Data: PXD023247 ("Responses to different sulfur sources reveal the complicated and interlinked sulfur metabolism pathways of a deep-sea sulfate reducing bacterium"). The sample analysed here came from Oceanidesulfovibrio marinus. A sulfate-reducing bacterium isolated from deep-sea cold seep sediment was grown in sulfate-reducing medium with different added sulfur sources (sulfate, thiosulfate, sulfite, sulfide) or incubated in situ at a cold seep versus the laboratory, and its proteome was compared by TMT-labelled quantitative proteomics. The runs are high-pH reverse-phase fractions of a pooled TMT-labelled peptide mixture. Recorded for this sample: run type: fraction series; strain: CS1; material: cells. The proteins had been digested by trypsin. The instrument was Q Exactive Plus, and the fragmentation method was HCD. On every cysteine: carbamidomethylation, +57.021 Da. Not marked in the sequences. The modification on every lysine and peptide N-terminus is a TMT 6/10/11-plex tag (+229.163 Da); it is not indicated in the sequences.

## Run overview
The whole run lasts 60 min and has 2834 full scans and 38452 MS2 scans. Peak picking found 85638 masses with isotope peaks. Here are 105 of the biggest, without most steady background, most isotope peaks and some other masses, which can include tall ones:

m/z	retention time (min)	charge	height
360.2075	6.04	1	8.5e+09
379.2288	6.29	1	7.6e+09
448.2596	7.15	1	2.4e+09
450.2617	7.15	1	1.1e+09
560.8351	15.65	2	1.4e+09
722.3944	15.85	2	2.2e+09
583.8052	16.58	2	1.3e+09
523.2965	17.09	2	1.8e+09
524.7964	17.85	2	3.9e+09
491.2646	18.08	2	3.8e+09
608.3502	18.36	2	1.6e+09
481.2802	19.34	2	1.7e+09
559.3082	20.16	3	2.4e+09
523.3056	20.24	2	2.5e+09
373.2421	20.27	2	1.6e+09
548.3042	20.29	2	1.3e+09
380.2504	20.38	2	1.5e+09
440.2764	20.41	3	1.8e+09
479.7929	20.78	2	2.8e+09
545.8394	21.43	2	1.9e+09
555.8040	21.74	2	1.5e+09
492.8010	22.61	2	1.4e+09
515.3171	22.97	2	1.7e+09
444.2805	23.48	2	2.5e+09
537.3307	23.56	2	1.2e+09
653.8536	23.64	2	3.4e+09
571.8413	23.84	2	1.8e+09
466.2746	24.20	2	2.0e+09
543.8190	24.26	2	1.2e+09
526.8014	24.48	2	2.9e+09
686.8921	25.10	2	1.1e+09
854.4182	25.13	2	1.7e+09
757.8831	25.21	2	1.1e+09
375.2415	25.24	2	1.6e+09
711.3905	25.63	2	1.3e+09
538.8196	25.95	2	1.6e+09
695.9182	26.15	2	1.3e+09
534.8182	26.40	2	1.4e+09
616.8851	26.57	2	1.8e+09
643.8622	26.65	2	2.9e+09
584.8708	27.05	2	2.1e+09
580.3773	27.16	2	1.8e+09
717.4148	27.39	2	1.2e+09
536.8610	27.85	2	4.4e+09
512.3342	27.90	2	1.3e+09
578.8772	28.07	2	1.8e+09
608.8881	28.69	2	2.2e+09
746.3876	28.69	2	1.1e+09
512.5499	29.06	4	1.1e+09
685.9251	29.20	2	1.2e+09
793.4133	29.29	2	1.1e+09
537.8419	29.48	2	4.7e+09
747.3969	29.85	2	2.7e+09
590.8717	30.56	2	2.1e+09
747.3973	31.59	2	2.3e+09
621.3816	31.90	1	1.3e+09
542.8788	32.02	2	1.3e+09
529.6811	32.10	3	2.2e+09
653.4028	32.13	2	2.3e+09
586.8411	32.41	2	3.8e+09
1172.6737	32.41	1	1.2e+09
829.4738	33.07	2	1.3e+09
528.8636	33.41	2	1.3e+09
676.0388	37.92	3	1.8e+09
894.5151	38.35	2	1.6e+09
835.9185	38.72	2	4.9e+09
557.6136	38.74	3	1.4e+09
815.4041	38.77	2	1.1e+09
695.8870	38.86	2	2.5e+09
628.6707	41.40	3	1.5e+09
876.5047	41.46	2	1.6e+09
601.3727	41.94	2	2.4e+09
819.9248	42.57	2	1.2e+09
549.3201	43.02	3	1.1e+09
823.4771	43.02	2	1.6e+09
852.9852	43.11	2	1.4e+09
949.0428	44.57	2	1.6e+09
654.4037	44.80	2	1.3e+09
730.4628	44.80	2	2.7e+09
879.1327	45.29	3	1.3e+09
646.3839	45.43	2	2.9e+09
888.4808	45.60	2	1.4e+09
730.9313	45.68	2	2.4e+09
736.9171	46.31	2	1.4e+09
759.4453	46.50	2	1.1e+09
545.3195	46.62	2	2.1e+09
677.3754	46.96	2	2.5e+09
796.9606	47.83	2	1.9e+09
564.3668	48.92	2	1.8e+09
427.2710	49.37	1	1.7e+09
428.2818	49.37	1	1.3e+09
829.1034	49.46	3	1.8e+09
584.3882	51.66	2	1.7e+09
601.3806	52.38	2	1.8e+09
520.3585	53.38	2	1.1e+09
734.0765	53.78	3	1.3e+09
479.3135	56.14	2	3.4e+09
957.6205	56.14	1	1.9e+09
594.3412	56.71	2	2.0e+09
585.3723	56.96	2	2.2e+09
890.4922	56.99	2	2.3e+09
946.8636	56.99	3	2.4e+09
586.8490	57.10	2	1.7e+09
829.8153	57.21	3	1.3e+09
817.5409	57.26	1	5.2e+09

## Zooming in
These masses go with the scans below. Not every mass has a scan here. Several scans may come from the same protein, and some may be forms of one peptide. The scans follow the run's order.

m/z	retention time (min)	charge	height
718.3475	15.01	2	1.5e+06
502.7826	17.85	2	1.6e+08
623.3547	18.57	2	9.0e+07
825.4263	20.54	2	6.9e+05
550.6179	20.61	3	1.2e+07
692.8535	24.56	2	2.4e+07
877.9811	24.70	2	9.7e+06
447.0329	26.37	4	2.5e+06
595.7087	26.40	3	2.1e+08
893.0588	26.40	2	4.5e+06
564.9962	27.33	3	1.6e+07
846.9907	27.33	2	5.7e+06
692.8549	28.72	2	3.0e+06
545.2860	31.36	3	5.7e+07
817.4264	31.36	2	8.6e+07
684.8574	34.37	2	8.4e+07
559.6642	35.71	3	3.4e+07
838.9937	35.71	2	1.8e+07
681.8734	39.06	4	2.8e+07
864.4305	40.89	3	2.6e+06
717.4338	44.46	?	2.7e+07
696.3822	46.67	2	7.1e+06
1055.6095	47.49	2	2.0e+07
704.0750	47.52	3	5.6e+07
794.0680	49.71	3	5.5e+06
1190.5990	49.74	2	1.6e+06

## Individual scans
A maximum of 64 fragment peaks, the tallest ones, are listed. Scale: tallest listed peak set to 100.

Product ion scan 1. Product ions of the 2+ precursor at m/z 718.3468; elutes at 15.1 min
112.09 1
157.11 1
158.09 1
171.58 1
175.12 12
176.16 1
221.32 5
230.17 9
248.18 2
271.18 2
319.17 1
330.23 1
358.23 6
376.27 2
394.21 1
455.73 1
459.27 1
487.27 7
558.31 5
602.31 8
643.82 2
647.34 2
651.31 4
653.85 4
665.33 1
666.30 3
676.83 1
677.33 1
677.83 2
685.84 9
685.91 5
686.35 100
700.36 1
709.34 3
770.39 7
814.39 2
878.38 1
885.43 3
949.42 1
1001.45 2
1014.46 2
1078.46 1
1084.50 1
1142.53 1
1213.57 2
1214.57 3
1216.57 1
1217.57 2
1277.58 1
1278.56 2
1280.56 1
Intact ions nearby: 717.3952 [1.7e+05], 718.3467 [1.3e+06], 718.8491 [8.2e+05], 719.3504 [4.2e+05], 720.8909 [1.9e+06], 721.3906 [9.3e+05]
Ions assigned: 686.35 (precursor-CH4SO^2), 175.12 (y1), 230.17 (cleaved tag), 602.31 (y5-CH4SO), 770.39 (b5), 487.27 (b2), 358.23 (b1), 558.31 (b3), 666.30 (y5), 885.43 (y8-CH4SO), 709.34 (precursor-H2O^2), 1014.46 (y9-CH4SO), 814.39 (y7-CH4SO), 271.18 (y2-NH3), 1001.45 (b7), 330.23 (a1), 112.09 (immonium R-NH3), 158.09 (y1-NH3), 459.27 (a2), 1078.46 (y9), 949.42 (y8), 157.11 (y1-H2O), 1084.50 (b8-CH4SO), 878.38 (y7)
Top hit: QEAPDCAM[Oxidation]LR
Probability correct: 99%
Other candidates: none

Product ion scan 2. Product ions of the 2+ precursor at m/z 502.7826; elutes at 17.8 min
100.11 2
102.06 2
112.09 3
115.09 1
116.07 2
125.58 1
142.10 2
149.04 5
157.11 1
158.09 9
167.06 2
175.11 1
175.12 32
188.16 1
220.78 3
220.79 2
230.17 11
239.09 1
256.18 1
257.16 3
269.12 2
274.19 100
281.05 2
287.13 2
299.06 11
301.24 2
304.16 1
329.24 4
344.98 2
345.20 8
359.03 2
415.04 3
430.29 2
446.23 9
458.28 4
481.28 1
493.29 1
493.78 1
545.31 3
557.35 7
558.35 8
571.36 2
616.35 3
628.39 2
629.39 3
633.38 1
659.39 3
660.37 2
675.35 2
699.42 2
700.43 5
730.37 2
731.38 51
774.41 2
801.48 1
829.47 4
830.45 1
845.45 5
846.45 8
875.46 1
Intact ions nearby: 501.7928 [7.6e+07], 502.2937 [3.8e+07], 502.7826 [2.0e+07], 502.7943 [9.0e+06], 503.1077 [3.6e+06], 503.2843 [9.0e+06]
Ions assigned: 274.19 (y2), 731.38 (b5), 175.12 (y1), 230.17 (cleaved tag), 158.09 (y1-NH3), 345.20 (b1), 458.28 (b2), 257.16 (y2-NH3), 112.09 (immonium R-NH3), 616.35 (b4), 545.31 (b3), 660.37 (y6), 430.29 (a2), 830.45 (b6), 157.11 (y1-H2O), 493.78 (precursor-H2O^2), 256.18 (y2-H2O)
Top hit: DLSADVR
Probability correct: 75%
Other candidates: none
Probable second peptide in the scan: VIDAAER, charge 2, m/z 501.79; its peaks: 304.16 (y2), 446.23 (y4), 557.35 (b3), 628.39 (b4), 699.42 (b5)

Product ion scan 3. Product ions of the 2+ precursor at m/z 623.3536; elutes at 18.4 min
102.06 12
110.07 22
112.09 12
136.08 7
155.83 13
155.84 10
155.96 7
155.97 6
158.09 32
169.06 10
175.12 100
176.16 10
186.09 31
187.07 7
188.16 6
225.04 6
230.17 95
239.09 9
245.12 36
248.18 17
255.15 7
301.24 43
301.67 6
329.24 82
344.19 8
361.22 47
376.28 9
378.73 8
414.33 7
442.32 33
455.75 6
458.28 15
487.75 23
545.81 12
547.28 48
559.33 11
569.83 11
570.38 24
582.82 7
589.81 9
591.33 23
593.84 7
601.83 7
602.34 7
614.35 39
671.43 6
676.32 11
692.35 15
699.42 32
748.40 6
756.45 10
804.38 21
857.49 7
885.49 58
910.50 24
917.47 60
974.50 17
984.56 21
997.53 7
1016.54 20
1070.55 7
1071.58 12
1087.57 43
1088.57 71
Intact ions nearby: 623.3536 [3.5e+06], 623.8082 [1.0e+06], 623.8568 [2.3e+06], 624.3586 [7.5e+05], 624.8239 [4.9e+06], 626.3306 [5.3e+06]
Ions assigned: 175.12 (y1), 230.17 (cleaved tag), 329.24 (b1), 917.47 (y8), 885.49 (b6), 547.28 (y5), 361.22 (y3), 301.24 (a1), 614.35 (precursor-H2O^2), 245.12 (y2-NH3), 442.32 (b2), 699.42 (b4), 158.09 (y1-NH3), 570.38 (b3), 984.56 (b7), 804.38 (y7), 1071.58 (b8), 112.09 (immonium R-NH3), 102.06 (immonium E), 676.32 (y6), 169.06 (internal EG-H2O), 756.45 (b5), 344.19 (y3-NH3), 414.33 (a2), 187.07 (internal EG), 857.49 (a6), 671.43 (a4)
Top hit: VIQEGEVSR
Probability correct: 99%
Other candidates: none

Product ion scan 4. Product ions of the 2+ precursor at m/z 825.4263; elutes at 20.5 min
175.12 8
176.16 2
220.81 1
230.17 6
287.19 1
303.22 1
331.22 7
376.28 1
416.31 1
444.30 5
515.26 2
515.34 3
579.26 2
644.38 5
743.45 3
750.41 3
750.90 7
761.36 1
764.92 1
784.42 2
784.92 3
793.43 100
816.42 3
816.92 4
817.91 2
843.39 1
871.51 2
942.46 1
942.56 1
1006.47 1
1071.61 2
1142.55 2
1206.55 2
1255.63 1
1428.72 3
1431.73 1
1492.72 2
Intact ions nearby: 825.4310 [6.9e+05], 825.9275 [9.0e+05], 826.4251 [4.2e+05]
Ions assigned: 793.43 (precursor-CH4SO^2), 175.12 (y1), 331.22 (b1), 230.17 (cleaved tag), 444.30 (b2), 644.38 (b4), 816.92 (precursor-H2O^2 13C), 743.45 (b5), 515.34 (b3), 816.42 (precursor-H2O^2), 871.51 (b6), 515.26 (y4-CH4SO), 1142.55 (y10-CH4SO), 579.26 (y4), 1206.55 (y10), 1255.63 (y11-CH4SO), 416.31 (a2), 303.22 (a1), 1006.47 (y8)
Top hit: TIAEVQAEM[Oxidation]QER
Probability correct: 99%
Other candidates: none

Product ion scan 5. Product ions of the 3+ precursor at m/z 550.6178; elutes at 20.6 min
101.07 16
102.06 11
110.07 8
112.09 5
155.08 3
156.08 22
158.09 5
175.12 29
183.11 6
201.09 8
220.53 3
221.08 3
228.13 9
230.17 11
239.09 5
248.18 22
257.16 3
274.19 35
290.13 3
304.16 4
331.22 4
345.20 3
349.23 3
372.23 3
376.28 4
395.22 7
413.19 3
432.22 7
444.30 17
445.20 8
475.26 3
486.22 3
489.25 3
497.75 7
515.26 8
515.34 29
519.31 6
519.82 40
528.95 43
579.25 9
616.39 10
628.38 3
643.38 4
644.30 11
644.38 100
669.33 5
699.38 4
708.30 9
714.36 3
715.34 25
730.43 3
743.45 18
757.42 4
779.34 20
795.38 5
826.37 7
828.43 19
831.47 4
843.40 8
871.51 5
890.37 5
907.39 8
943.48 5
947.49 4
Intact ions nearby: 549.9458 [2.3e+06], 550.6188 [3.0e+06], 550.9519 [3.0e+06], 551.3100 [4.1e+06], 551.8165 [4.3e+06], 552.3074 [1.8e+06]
Same neutral mass as scan 4, in a different charge state and at about the same time. The peaks in common include scan 4's b1, b2, b3, b4, b5, b6, y1 and y4.
Ions assigned: 644.38 (b4), 515.34 (b3), 175.12 (y1), 715.34 (y6-CH4SO), 779.34 (y6), 743.45 (b5), 444.30 (b2), 101.07 (immonium Q), 230.17 (cleaved tag), 644.30 (y5-CH4SO), 102.06 (immonium E), 616.39 (a4), 708.30 (y5), 579.25 (y4), 907.39 (y7), 843.40 (y7-CH4SO), 515.26 (y4-CH4SO), 445.20 (y7-H2O^2), 432.22 (y3), 890.37 (y7-NH3), 871.51 (b6), 158.09 (y1-NH3), 112.09 (immonium R-NH3), 304.16 (y2), 331.22 (b1), 290.13 (y4^2)
Top hit: TIAEVQAEM[Oxidation]QER
Probability correct: 99%
Other candidates: none

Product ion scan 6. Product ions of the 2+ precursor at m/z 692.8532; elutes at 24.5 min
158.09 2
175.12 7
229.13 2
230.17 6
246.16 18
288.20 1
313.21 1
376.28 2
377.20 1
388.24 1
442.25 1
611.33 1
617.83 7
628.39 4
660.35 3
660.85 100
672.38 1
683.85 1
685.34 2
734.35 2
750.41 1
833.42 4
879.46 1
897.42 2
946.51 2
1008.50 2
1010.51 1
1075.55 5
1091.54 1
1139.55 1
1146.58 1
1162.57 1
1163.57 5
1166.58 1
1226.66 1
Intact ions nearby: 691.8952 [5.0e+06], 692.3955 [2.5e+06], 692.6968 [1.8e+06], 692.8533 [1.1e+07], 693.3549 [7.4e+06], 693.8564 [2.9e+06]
Ions assigned: 660.85 (precursor-CH4SO^2), 246.16 (y2), 175.12 (y1), 230.17 (cleaved tag), 1075.55 (b7-CH4SO), 833.42 (b5-CH4SO), 229.13 (y2-NH3), 946.51 (b6-CH4SO), 734.35 (b4-CH4SO), 897.42 (b5), 1008.50 (y8), 158.09 (y1-NH3), 1139.55 (b7), 683.85 (precursor-H2O^2), 879.46 (y7), 750.41 (y6), 442.25 (b2-CH4SO), 377.20 (b1), 1010.51 (b6)
Top hit: M[Oxidation]EEYVLEAR
Probability correct: 99%
Other candidates: none

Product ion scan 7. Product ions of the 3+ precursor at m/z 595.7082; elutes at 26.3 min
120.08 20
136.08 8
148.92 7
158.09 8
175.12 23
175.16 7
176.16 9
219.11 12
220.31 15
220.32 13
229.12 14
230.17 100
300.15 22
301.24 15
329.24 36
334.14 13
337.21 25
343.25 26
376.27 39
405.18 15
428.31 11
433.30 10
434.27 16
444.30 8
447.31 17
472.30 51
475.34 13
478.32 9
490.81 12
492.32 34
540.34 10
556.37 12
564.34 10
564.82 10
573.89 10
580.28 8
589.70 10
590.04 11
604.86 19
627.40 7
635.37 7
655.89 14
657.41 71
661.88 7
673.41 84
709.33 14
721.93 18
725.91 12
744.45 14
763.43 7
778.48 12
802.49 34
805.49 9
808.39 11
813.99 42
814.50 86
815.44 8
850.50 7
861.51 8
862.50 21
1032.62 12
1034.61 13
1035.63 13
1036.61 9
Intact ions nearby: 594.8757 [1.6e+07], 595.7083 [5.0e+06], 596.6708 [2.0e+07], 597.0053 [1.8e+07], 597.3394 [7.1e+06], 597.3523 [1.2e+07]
Ions assigned: 230.17 (cleaved tag), 657.41 (y8^2), 472.30 (b2), 376.27 (y1), 492.32 (b5^2), 802.49 (y5), 343.25 (b1), 721.93 (y9^2), 655.89 (b8^2), 475.34 (y2), 556.37 (internal KPT), 590.04 (precursor-NH3^3), 589.70 (precursor-H2O^3), 444.30 (a2)
Top hit: LEPGKPTEVK
Probability correct: 99%
Other candidates: none

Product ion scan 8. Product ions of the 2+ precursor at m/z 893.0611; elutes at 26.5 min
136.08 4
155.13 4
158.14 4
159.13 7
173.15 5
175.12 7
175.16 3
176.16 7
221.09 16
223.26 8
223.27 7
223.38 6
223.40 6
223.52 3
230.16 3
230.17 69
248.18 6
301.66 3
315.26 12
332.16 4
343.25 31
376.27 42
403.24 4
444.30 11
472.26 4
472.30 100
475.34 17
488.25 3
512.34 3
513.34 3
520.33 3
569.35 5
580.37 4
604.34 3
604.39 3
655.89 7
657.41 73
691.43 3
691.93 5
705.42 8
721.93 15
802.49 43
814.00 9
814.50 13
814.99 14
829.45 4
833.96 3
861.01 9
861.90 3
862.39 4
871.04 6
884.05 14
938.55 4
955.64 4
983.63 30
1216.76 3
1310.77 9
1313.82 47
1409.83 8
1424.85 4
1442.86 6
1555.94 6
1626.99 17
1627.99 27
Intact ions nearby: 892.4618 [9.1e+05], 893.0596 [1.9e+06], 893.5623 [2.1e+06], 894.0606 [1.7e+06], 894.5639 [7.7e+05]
The same neutral mass as scan 7, in a different charge state and at about the same time. Recurring here: that scan's b1, b2, b8^2, y1, y2, y5, y8^2 and y9^2.
Ions assigned: 472.30 (b2), 657.41 (y8^2), 230.17 (cleaved tag), 1313.82 (y8), 802.49 (y5), 376.27 (y1), 343.25 (b1), 983.63 (b5), 475.34 (y2), 721.93 (y9^2), 884.05 (precursor-H2O^2), 315.26 (a1), 444.30 (a2), 1310.77 (b8), 1409.83 (b9), 655.89 (b8^2), 1442.86 (y9), 569.35 (b3), 580.37 (y6^2), 1424.85 (y9-H2O), 1216.76 (y7), 604.39 (y3), 512.34 (internal PGK)
Top hit: LEPGKPTEVK
Probability correct: 99%
Other candidates: none

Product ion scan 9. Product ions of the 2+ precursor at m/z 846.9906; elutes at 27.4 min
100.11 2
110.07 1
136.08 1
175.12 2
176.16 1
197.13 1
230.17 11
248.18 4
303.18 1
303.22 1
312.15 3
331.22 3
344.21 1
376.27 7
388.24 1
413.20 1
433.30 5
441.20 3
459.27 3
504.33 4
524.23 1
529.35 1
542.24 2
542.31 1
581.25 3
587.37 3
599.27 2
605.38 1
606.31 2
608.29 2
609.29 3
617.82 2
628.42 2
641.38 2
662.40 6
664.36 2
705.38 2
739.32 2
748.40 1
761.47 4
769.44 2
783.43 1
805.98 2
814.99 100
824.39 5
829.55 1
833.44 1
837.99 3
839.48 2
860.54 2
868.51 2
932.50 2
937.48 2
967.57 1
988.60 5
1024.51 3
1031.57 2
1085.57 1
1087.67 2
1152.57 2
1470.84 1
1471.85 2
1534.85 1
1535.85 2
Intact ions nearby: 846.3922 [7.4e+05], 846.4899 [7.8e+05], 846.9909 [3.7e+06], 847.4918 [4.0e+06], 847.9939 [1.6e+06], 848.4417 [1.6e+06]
Ions assigned: 814.99 (precursor-CH4SO^2), 230.17 (cleaved tag), 376.27 (y1), 662.40 (y5), 433.30 (y2), 988.60 (y9), 761.47 (y6), 504.33 (y3), 459.27 (b3), 331.22 (b1), 837.99 (precursor-H2O^2), 587.37 (y4-H2O), 860.54 (y7), 641.38 (b5-CH4SO), 868.51 (b8-CH4SO), 705.38 (b5), 606.31 (b4), 932.50 (b8), 769.44 (b7-CH4SO), 1031.57 (b9), 1087.67 (y10), 388.24 (b2), 605.38 (y4), 833.44 (b7), 967.57 (b9-CH4SO), 542.31 (b4-CH4SO), 303.22 (a1)
Top hit: TGAM[Oxidation]VGAVVGTAGK
Probability correct: 99%
Other candidates: none

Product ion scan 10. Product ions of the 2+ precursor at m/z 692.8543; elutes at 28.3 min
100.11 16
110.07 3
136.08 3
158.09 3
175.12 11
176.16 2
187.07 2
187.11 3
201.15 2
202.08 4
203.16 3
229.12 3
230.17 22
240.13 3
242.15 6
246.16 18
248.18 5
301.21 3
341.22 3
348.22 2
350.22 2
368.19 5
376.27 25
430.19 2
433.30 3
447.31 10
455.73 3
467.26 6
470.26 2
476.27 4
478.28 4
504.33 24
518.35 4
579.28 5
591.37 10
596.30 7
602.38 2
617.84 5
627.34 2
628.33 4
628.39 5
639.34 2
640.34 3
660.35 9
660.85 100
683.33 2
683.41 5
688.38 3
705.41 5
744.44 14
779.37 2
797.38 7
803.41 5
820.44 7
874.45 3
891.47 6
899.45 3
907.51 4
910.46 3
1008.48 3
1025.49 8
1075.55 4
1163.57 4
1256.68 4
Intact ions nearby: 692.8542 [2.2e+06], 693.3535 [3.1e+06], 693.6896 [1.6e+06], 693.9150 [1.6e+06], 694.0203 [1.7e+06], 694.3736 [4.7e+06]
Same precursor as scan 6, but 4 min later. Shared peaks include that scan's y1, y2 and y8.
Ions assigned: 660.85 (precursor-CH4SO^2), 230.17 (cleaved tag), 246.16 (y2), 175.12 (y1), 1075.55 (b7-CH4SO), 136.08 (immonium Y), 158.09 (y1-NH3), 1008.48 (y8)
Top hit: M[Oxidation]EEYVLEAR
Probability correct: 90%
Other candidates: none

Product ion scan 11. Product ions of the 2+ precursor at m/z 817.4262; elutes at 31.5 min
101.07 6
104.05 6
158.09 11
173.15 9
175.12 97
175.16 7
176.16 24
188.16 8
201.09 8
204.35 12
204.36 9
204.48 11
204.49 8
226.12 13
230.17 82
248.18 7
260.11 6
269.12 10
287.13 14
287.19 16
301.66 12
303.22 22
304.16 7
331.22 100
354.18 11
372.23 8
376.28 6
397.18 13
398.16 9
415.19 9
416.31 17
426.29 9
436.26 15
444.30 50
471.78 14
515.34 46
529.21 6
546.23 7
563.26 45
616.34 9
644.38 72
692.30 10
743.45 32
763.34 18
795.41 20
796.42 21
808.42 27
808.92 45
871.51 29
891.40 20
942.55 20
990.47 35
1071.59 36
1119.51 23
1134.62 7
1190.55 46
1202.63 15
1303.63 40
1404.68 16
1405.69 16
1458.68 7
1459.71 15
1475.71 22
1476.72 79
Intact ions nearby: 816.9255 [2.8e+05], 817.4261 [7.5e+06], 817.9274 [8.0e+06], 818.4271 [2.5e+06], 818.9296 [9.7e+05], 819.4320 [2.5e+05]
Relative to scan 5, this peptide measures about 15.99 Da lighter. Shared peaks include that scan's b1, b2, b3, b4, b5, b6, y1 and y2. Shifted by that mass: scan 5's y4 to 563.26, y5 to 692.30, y6 to 763.34, y7 to 891.40.
Ions assigned: 331.22 (b1), 175.12 (y1), 230.17 (cleaved tag), 644.38 (b4), 444.30 (b2), 515.34 (b3), 1190.55 (y10), 808.92 (precursor-NH3^2), 563.26 (y4), 1303.63 (y11), 1071.59 (b8), 990.47 (y8), 743.45 (b5), 871.51 (b6), 808.42 (precursor-H2O^2), 1119.51 (y9), 303.22 (a1), 942.55 (b7), 891.40 (y7), 763.34 (y6), 416.31 (a2), 1202.63 (b9), 287.13 (y2-NH3), 158.09 (y1-NH3), 692.30 (y5), 415.19 (y3-NH3), 426.29 (b2-H2O), 201.09 (internal AE), 304.16 (y2), 546.23 (y4-NH3), 260.11 (internal MQ), 101.07 (immonium Q), 104.05 (immonium M)
Top hit: TIAEVQAEMQER
Probability correct: 99%
Other candidates: none

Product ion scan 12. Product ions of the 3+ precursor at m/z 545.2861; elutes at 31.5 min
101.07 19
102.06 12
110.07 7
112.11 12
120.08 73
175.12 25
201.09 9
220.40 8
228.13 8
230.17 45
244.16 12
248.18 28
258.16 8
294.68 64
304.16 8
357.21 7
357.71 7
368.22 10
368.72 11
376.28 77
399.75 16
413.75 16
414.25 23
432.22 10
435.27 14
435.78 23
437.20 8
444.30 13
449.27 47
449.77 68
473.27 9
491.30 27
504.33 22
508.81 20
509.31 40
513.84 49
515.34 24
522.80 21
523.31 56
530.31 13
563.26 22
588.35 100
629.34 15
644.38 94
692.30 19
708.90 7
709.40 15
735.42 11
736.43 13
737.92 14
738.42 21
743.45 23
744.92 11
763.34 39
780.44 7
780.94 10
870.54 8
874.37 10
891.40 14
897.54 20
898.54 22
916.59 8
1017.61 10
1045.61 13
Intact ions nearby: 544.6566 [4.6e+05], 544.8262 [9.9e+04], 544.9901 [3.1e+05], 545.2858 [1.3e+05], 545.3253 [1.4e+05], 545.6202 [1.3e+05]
Same neutral mass as scan 11, at another charge and at about the same time. Recurring here: that scan's b4, b5, y1, y2, y4, y5, y6 and y7.
Ions assigned: 644.38 (b4), 230.17 (cleaved tag), 763.34 (y6), 175.12 (y1), 515.34 (b3), 743.45 (b5), 563.26 (y4), 692.30 (y5), 101.07 (immonium Q), 891.40 (y7), 444.30 (b2), 102.06 (immonium E), 432.22 (y3), 874.37 (y7-NH3), 304.16 (y2), 437.20 (y7-H2O^2)
Top hit: TIAEVQAEMQER
Probability correct: 99%
Other candidates: none

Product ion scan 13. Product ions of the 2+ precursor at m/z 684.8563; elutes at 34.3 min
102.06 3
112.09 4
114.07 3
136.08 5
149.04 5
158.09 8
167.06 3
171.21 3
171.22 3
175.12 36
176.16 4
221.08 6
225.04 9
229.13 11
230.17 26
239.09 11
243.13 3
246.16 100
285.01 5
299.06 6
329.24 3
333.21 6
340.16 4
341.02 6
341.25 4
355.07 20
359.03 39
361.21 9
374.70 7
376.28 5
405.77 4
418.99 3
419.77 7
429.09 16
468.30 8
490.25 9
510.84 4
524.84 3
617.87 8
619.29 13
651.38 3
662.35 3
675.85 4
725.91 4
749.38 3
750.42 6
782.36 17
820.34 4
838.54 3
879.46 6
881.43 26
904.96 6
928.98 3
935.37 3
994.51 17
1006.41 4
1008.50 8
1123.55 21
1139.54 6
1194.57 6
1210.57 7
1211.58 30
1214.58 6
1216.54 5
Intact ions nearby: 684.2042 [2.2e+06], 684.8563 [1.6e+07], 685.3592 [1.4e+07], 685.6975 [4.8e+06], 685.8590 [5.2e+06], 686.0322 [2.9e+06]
Compared with scan 6, the neutral mass is about 15.99 Da lighter. Shared peaks include scan 6's y1, y2, y6, y7 and y8. Shifted by that mass: scan 6's b1 to 361.21, b5 to 881.43, b6 to 994.51, b7 to 1123.55.
Ions assigned: 246.16 (y2), 175.12 (y1), 230.17 (cleaved tag), 881.43 (b5), 1123.55 (b7), 782.36 (b4), 994.51 (b6), 619.29 (b3), 229.13 (y2-NH3), 490.25 (b2), 361.21 (b1), 1008.50 (y8), 158.09 (y1-NH3), 333.21 (a1), 750.42 (y6), 879.46 (y7), 136.08 (immonium Y), 112.09 (immonium R-NH3), 675.85 (precursor-H2O^2), 102.06 (immonium E), 243.13 (internal LE)
Top hit: MEEYVLEAR
Probability correct: 99%
Other candidates: none

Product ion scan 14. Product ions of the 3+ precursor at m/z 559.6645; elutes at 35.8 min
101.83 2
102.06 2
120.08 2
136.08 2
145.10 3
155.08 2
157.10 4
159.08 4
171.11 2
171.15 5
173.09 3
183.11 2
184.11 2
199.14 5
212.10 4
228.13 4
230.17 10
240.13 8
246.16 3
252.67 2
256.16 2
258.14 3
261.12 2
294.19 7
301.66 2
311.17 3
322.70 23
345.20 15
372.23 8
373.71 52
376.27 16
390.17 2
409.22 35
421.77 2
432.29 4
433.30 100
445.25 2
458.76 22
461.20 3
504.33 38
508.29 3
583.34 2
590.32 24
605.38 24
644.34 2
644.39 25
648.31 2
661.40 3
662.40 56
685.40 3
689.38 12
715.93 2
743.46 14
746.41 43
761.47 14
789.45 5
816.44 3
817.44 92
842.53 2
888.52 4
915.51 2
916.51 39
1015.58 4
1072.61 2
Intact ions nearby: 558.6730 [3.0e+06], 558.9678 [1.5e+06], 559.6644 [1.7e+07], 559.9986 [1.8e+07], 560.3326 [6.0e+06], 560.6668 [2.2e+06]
Compared with scan 9, the neutral mass is about 15.99 Da lighter. Shared peaks include that scan's y1, y2, y3, y4, y5 and y6. Shifted by that mass: that scan's b4 to 590.32, b5 to 689.38, b7 to 817.44, b8 to 916.51, b9 to 1015.58.
Ions assigned: 433.30 (y2), 817.44 (b7), 662.40 (y5), 746.41 (b6), 916.51 (b8), 504.33 (y3), 644.39 (y5-H2O), 590.32 (b4), 605.38 (y4), 322.70 (y5-H2O^2), 376.27 (y1), 743.46 (y6-H2O), 761.47 (y6), 689.38 (b5), 230.17 (cleaved tag), 240.13 (internal VGT-H2O), 372.23 (y6-H2O^2), 294.19 (y4-H2O^2), 789.45 (a7), 171.15 (internal VV-CO), 199.14 (internal VV), 159.08 (internal GT), 1015.58 (b9), 888.52 (a8), 157.10 (internal VG), 228.13 (internal VGA), 145.10 (internal TA-CO), 173.09 (internal TA), 258.14 (internal VGT), 1072.61 (b10), 256.16 (internal VVG), 252.67 (y3^2), 171.11 (internal AV), 155.08 (internal TA-H2O), 421.77 (y7-H2O^2), 842.53 (y7-H2O)
Top hit: TGAMVGAVVGTAGK
Probability correct: 99%
Other candidates: none

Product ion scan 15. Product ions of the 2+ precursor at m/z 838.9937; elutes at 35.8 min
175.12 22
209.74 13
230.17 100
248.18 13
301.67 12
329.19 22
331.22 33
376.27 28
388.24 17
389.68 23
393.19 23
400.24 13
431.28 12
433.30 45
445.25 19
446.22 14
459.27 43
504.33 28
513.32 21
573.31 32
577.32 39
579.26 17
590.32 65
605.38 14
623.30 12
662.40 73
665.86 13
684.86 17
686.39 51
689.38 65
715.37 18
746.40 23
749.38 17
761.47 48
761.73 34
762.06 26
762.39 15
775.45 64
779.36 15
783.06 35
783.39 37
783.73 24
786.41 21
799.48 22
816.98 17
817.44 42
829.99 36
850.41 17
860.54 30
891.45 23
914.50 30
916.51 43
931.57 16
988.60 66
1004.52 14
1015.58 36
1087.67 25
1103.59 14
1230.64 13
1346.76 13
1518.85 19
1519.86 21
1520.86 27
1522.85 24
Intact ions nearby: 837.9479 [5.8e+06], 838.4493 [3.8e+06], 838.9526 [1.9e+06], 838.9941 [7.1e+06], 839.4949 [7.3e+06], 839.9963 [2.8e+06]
Same neutral mass as scan 14, in a different charge state and at about the same time. Recurring here: scan 14's b8, b9, y1, y2, y3, y4, y5 and y6.
Ions assigned: 230.17 (cleaved tag), 662.40 (y5), 988.60 (y9), 689.38 (b5), 590.32 (b4), 761.47 (y6), 433.30 (y2), 916.51 (b8), 459.27 (b3), 817.44 (b7), 1015.58 (b9), 829.99 (precursor-H2O^2), 331.22 (b1), 860.54 (y7), 376.27 (y1), 504.33 (y3), 1087.67 (y10), 746.40 (b6), 388.24 (b2), 931.57 (y8), 605.38 (y4), 1346.76 (y13), 431.28 (a3)
Top hit: TGAMVGAVVGTAGK
Probability correct: 99%
Other candidates: none

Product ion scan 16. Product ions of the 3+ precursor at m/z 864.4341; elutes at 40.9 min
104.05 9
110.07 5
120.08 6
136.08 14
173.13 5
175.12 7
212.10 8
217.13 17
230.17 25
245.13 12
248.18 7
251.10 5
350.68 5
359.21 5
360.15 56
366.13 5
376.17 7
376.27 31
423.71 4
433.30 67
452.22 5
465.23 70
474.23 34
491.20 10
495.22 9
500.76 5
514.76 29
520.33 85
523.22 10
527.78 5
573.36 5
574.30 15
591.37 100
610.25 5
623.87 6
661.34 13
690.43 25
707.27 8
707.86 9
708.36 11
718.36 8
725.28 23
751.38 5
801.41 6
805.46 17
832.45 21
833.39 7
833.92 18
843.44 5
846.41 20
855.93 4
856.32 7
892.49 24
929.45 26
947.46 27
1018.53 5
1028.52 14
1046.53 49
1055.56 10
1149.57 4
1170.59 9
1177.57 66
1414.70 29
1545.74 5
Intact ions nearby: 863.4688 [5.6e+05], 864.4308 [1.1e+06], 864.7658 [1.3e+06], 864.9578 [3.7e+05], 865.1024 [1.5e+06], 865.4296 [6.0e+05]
Ions assigned: 591.37 (y4), 520.33 (y3), 433.30 (y2), 1177.57 (b9), 360.15 (internal PFD), 1046.53 (b8), 376.27 (y1), 1414.70 (y11), 947.46 (b7), 929.45 (b7-H2O), 690.43 (y5), 230.17 (cleaved tag), 892.49 (y7), 725.28 (internal PFDYSD), 846.41 (b6), 217.13 (internal PF-CO), 805.46 (y6), 574.30 (b3), 136.08 (immonium Y), 1028.52 (b8-H2O), 661.34 (b4), 245.13 (internal PF), 708.36 (y11^2 13C), 491.20 (internal MPFD), 523.22 (internal PFDY), 1055.56 (y8), 707.86 (y11^2), 1170.59 (y9), 104.05 (immonium M), 718.36 (b5), 376.17 (internal MPF), 120.08 (immonium F), 359.21 (b1), 1545.74 (y12), 610.25 (internal PFDYS), 573.36 (y4-H2O), 366.13 (internal DYS), 251.10 (internal YS), 1018.53 (a8), 1149.57 (a9)
Top hit: ESQSGQTVMPFDYSDVASGK
Probability correct: 90%
Other candidates: none

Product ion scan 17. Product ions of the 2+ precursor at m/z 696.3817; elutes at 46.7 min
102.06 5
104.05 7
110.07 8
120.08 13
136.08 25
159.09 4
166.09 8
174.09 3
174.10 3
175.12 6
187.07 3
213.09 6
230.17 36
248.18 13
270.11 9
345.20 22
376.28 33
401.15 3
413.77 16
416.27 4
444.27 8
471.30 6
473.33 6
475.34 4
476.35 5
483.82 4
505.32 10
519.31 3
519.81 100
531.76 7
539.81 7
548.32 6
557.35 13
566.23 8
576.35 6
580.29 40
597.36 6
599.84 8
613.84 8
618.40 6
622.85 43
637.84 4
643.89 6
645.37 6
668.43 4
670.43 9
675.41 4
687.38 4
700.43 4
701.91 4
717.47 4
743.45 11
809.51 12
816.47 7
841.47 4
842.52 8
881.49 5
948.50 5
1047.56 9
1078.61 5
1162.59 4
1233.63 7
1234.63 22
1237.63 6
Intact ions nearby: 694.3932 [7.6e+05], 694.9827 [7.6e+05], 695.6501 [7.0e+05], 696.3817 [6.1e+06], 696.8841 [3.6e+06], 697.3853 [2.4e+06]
Ions assigned: 519.81 (b7^2), 230.17 (cleaved tag), 345.20 (b1), 413.77 (b5^2), 557.35 (b3), 120.08 (immonium F), 809.51 (b5-NH3), 670.43 (b4), 1047.56 (y9), 270.11 (internal PDG), 613.84 (b9^2), 566.23 (y5), 166.09 (y1), 444.27 (b2), 539.81 (b8-NH3^2), 104.05 (immonium M), 548.32 (b8^2), 948.50 (y8), 1078.61 (b8-NH3), 416.27 (a2), 687.38 (precursor-H2O^2), 401.15 (internal PDGM)
Top hit: DVLIRPDGMF
Probability correct: 99%
Other candidates: none

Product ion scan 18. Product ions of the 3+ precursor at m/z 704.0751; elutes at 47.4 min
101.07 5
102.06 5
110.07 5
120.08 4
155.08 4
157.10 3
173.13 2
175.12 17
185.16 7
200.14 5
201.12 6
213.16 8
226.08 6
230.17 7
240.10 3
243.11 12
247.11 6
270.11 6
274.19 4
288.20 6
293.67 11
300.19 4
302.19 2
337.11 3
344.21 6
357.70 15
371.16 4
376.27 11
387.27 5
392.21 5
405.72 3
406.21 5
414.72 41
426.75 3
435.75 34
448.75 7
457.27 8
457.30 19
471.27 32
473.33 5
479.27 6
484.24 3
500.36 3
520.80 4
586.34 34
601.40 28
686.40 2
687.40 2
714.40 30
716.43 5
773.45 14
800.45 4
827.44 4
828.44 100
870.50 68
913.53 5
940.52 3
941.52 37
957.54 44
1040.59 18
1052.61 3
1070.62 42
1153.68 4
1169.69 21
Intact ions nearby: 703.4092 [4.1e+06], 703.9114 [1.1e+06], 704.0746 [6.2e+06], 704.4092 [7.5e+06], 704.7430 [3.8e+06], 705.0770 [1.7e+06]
Ions assigned: 828.44 (b5), 870.50 (y8), 957.54 (y9), 1070.62 (y10), 941.52 (b6), 586.34 (b3), 435.75 (y8^2), 714.40 (b4), 601.40 (y5), 1169.69 (y11), 457.30 (b2), 1040.59 (b7), 175.12 (y1), 773.45 (y7), 243.11 (internal QN), 213.16 (internal IV), 185.16 (internal IV-CO), 230.17 (cleaved tag), 201.12 (internal LS), 344.21 (b1), 270.11 (internal PGD), 479.27 (y9^2), 716.43 (y6), 913.53 (a6), 101.07 (immonium Q), 102.06 (immonium E), 387.27 (y3), 274.19 (y2), 800.45 (a5), 1153.68 (b8), 300.19 (internal VLS), 371.16 (internal PGDT), 155.08 (internal PG), 500.36 (y4), 1052.61 (y10-H2O), 426.75 (y8-H2O^2), 484.24 (internal PGDTI), 173.13 (internal LS-CO), 686.40 (a4)
Top hit: NLEQNIVLSPGDTIIVR
Probability correct: 99%
Other candidates: none

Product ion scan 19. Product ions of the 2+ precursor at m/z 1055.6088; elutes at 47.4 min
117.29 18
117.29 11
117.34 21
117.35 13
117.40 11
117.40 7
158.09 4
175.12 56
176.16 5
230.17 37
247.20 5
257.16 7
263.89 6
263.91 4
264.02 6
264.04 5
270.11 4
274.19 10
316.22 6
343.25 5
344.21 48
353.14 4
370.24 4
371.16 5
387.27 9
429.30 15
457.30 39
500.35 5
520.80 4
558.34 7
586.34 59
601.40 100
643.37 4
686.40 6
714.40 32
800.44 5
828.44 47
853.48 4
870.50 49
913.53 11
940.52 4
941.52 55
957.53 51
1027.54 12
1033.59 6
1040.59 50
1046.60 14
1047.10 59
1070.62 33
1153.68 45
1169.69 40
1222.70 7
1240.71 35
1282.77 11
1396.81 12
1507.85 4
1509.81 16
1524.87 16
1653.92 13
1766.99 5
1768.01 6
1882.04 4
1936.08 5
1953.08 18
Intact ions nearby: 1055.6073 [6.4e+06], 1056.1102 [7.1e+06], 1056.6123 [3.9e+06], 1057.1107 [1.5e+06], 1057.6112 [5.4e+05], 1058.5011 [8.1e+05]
The same neutral mass as scan 18, at another charge and at about the same time. Recurring here: scan 18's y2, y3, y4, y5, y8, y9, y10 and y11.
Ions assigned: 601.40 (y5), 586.34 (b3), 1047.10 (precursor-NH3^2), 175.12 (y1), 941.52 (b6), 957.53 (y9), 1040.59 (b7), 870.50 (y8), 344.21 (b1), 828.44 (b5), 1153.68 (b8), 1169.69 (y11), 457.30 (b2), 230.17 (cleaved tag), 1240.71 (b9), 1070.62 (y10), 714.40 (b4), 1524.87 (y14), 1509.81 (b12), 429.30 (a2), 1046.60 (precursor-H2O^2), 1653.92 (y15), 1396.81 (y13), 913.53 (a6), 1282.77 (y12), 274.19 (y2), 387.27 (y3), 558.34 (a3), 1222.70 (b9-H2O), 257.16 (y2-NH3), 1768.01 (y16 13C), 686.40 (a4), 316.22 (a1), 1766.99 (y16), 371.16 (internal PGDT), 800.44 (a5), 500.35 (y4), 1936.08 (b16), 940.52 (y9-NH3), 853.48 (y8-NH3), 1507.85 (y14-NH3), 370.24 (y3-NH3), 270.11 (internal PGD), 158.09 (y1-NH3)
Top hit: NLEQNIVLSPGDTIIVR
Probability correct: 99%
Other candidates: none

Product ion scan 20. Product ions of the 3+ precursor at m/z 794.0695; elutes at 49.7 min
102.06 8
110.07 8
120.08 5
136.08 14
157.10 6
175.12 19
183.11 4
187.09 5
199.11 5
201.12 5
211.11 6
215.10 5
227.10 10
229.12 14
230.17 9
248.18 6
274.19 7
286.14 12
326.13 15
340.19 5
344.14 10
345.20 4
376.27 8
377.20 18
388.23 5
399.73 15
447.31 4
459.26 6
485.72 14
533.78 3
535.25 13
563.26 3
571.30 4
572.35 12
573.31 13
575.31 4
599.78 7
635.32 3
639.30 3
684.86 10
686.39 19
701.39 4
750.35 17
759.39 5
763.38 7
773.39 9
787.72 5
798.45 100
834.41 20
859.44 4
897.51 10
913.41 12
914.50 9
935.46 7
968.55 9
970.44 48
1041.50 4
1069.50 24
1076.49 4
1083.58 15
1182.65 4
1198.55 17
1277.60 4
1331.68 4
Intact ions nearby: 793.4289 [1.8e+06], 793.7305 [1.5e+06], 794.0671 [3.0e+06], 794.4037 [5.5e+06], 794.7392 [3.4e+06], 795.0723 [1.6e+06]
Ions assigned: 798.45 (y8), 970.44 (b6), 1069.50 (b7), 175.12 (y1), 750.35 (b4), 1198.55 (b8), 399.73 (y8^2), 326.13 (internal EVD-H2O), 1083.58 (y11), 229.12 (internal VE), 136.08 (immonium Y), 913.41 (b5), 572.35 (y6), 286.14 (internal GVE), 227.10 (internal PE), 344.14 (internal EVD), 897.51 (y9), 230.17 (cleaved tag), 968.55 (y10), 102.06 (immonium E), 459.26 (y5), 211.11 (internal VE-H2O), 157.10 (internal GV), 120.08 (immonium F), 215.10 (internal VD), 201.12 (internal VE-CO), 340.19 (internal PEL), 199.11 (internal PE-CO), 388.23 (y4), 701.39 (y7), 1041.50 (a7), 1182.65 (y12), 635.32 (b3), 533.78 (y11-NH3^2)
Top hit: EFEDYGVEVDAVPELAAAAR
Probability correct: 99%
Other candidates: none

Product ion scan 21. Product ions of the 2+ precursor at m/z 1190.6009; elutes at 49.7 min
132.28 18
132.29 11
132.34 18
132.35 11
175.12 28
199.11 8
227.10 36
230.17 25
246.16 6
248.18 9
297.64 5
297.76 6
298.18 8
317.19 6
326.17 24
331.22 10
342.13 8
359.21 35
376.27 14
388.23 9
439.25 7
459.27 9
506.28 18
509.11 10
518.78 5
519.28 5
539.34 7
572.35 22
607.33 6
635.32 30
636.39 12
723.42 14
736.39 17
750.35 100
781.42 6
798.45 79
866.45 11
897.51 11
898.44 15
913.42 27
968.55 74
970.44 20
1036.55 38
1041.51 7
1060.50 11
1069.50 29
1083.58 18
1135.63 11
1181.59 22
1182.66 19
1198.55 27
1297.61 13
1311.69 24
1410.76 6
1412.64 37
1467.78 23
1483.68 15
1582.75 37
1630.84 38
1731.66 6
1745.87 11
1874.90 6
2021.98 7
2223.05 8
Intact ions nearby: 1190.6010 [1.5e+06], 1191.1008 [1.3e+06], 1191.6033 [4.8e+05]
Same neutral mass as scan 20, in a different charge state and at about the same time. Recurring here: scan 20's y4, y5, y6, y8, y9, y10, y11 and y12.
Ions assigned: 750.35 (b4), 798.45 (y8), 968.55 (y10), 1630.84 (y16), 1582.75 (b12), 1412.64 (b10), 227.10 (internal PE), 359.21 (b1), 635.32 (b3), 1069.50 (b7), 175.12 (y1), 1198.55 (b8), 913.42 (b5), 230.17 (cleaved tag), 1311.69 (y13), 326.17 (internal VPE), 1467.78 (y15), 572.35 (y6), 1181.59 (precursor-H2O^2), 970.44 (b6), 1182.66 (y12), 506.28 (b2), 1083.58 (y11), 1483.68 (b11), 1297.61 (b9), 897.51 (y9), 1745.87 (y17), 331.22 (a1), 388.23 (y4), 459.27 (y5), 199.11 (internal PE-CO), 2021.98 (y19), 1041.51 (a7), 439.25 (internal VPEL), 246.16 (y2), 781.42 (y8-NH3), 317.19 (y3), 1874.90 (y18), 607.33 (a3), 1410.76 (y14)
Top hit: EFEDYGVEVDAVPELAAAAR
Probability correct: 99%
Other candidates: none

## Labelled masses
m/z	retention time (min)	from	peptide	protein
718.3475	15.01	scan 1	QEAPDCAM[Oxidation]LR	UPF0173 metal-dependent hydrolase E8L03_19450 (A0ABX6NJV4)
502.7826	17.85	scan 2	DLSADVR (uncertain)	Two-component system response regulator (A0A6P1ZL05), if the peptide is right
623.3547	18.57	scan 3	VIQEGEVSR	Two-component system response regulator (A0A6P1ZL05)
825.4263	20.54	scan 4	TIAEVQAEM[Oxidation]QER	Polysaccharide export protein (A0A6P1ZE79)
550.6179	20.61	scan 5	TIAEVQAEM[Oxidation]QER	Polysaccharide export protein (A0A6P1ZE79)
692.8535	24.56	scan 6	M[Oxidation]EEYVLEAR	Polysaccharide export protein (A0A6P1ZE79)
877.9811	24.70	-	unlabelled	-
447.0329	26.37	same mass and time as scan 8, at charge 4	LEPGKPTEVK	UPF0173 metal-dependent hydrolase E8L03_19450 (A0ABX6NJV4)
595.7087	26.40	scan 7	LEPGKPTEVK	UPF0173 metal-dependent hydrolase E8L03_19450 (A0ABX6NJV4)
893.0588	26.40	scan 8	LEPGKPTEVK	UPF0173 metal-dependent hydrolase E8L03_19450 (A0ABX6NJV4)
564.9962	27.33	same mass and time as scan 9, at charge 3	TGAM[Oxidation]VGAVVGTAGK	UPF0173 metal-dependent hydrolase E8L03_19450 (A0ABX6NJV4)
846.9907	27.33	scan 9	TGAM[Oxidation]VGAVVGTAGK	UPF0173 metal-dependent hydrolase E8L03_19450 (A0ABX6NJV4)
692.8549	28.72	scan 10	M[Oxidation]EEYVLEAR	Polysaccharide export protein (A0A6P1ZE79)
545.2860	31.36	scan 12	TIAEVQAEMQER	Polysaccharide export protein (A0A6P1ZE79)
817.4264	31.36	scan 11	TIAEVQAEMQER	Polysaccharide export protein (A0A6P1ZE79)
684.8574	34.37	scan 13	MEEYVLEAR	Polysaccharide export protein (A0A6P1ZE79)
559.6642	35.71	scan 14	TGAMVGAVVGTAGK	UPF0173 metal-dependent hydrolase E8L03_19450 (A0ABX6NJV4)
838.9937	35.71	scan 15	TGAMVGAVVGTAGK	UPF0173 metal-dependent hydrolase E8L03_19450 (A0ABX6NJV4)
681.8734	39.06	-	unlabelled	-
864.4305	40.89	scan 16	ESQSGQTVMPFDYSDVASGK	Polysaccharide export protein (A0A6P1ZE79)
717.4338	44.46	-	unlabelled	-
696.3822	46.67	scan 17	DVLIRPDGMF	Polysaccharide export protein (A0A6P1ZE79)
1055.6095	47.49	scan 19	NLEQNIVLSPGDTIIVR	Polysaccharide export protein (A0A6P1ZE79)
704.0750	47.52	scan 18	NLEQNIVLSPGDTIIVR	Polysaccharide export protein (A0A6P1ZE79)
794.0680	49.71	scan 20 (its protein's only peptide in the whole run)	EFEDYGVEVDAVPELAAAAR	Ornithine cyclodeaminase (A0ABX6NFQ2) (rests on one peptide)
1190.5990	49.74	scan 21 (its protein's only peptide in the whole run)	EFEDYGVEVDAVPELAAAAR	Ornithine cyclodeaminase (A0ABX6NFQ2) (rests on one peptide)

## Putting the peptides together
- Scans 1, 7, 8, 9, 14 and 15: 3 peptides of UPF0173 metal-dependent hydrolase E8L03_19450 (E8L03_19450, A0ABX6NJV4). These scans cover residues 67-80 and 212-231 of its 243 residues.
- Scans 4, 5, 6, 10, 11, 12, 13, 16, 17, 18 and 19: 5 peptides of Polysaccharide export protein (DQK91_20355, A0A6P1ZE79). These scans cover residues 63-72, 86-106 and 162-198 of its 198 residues.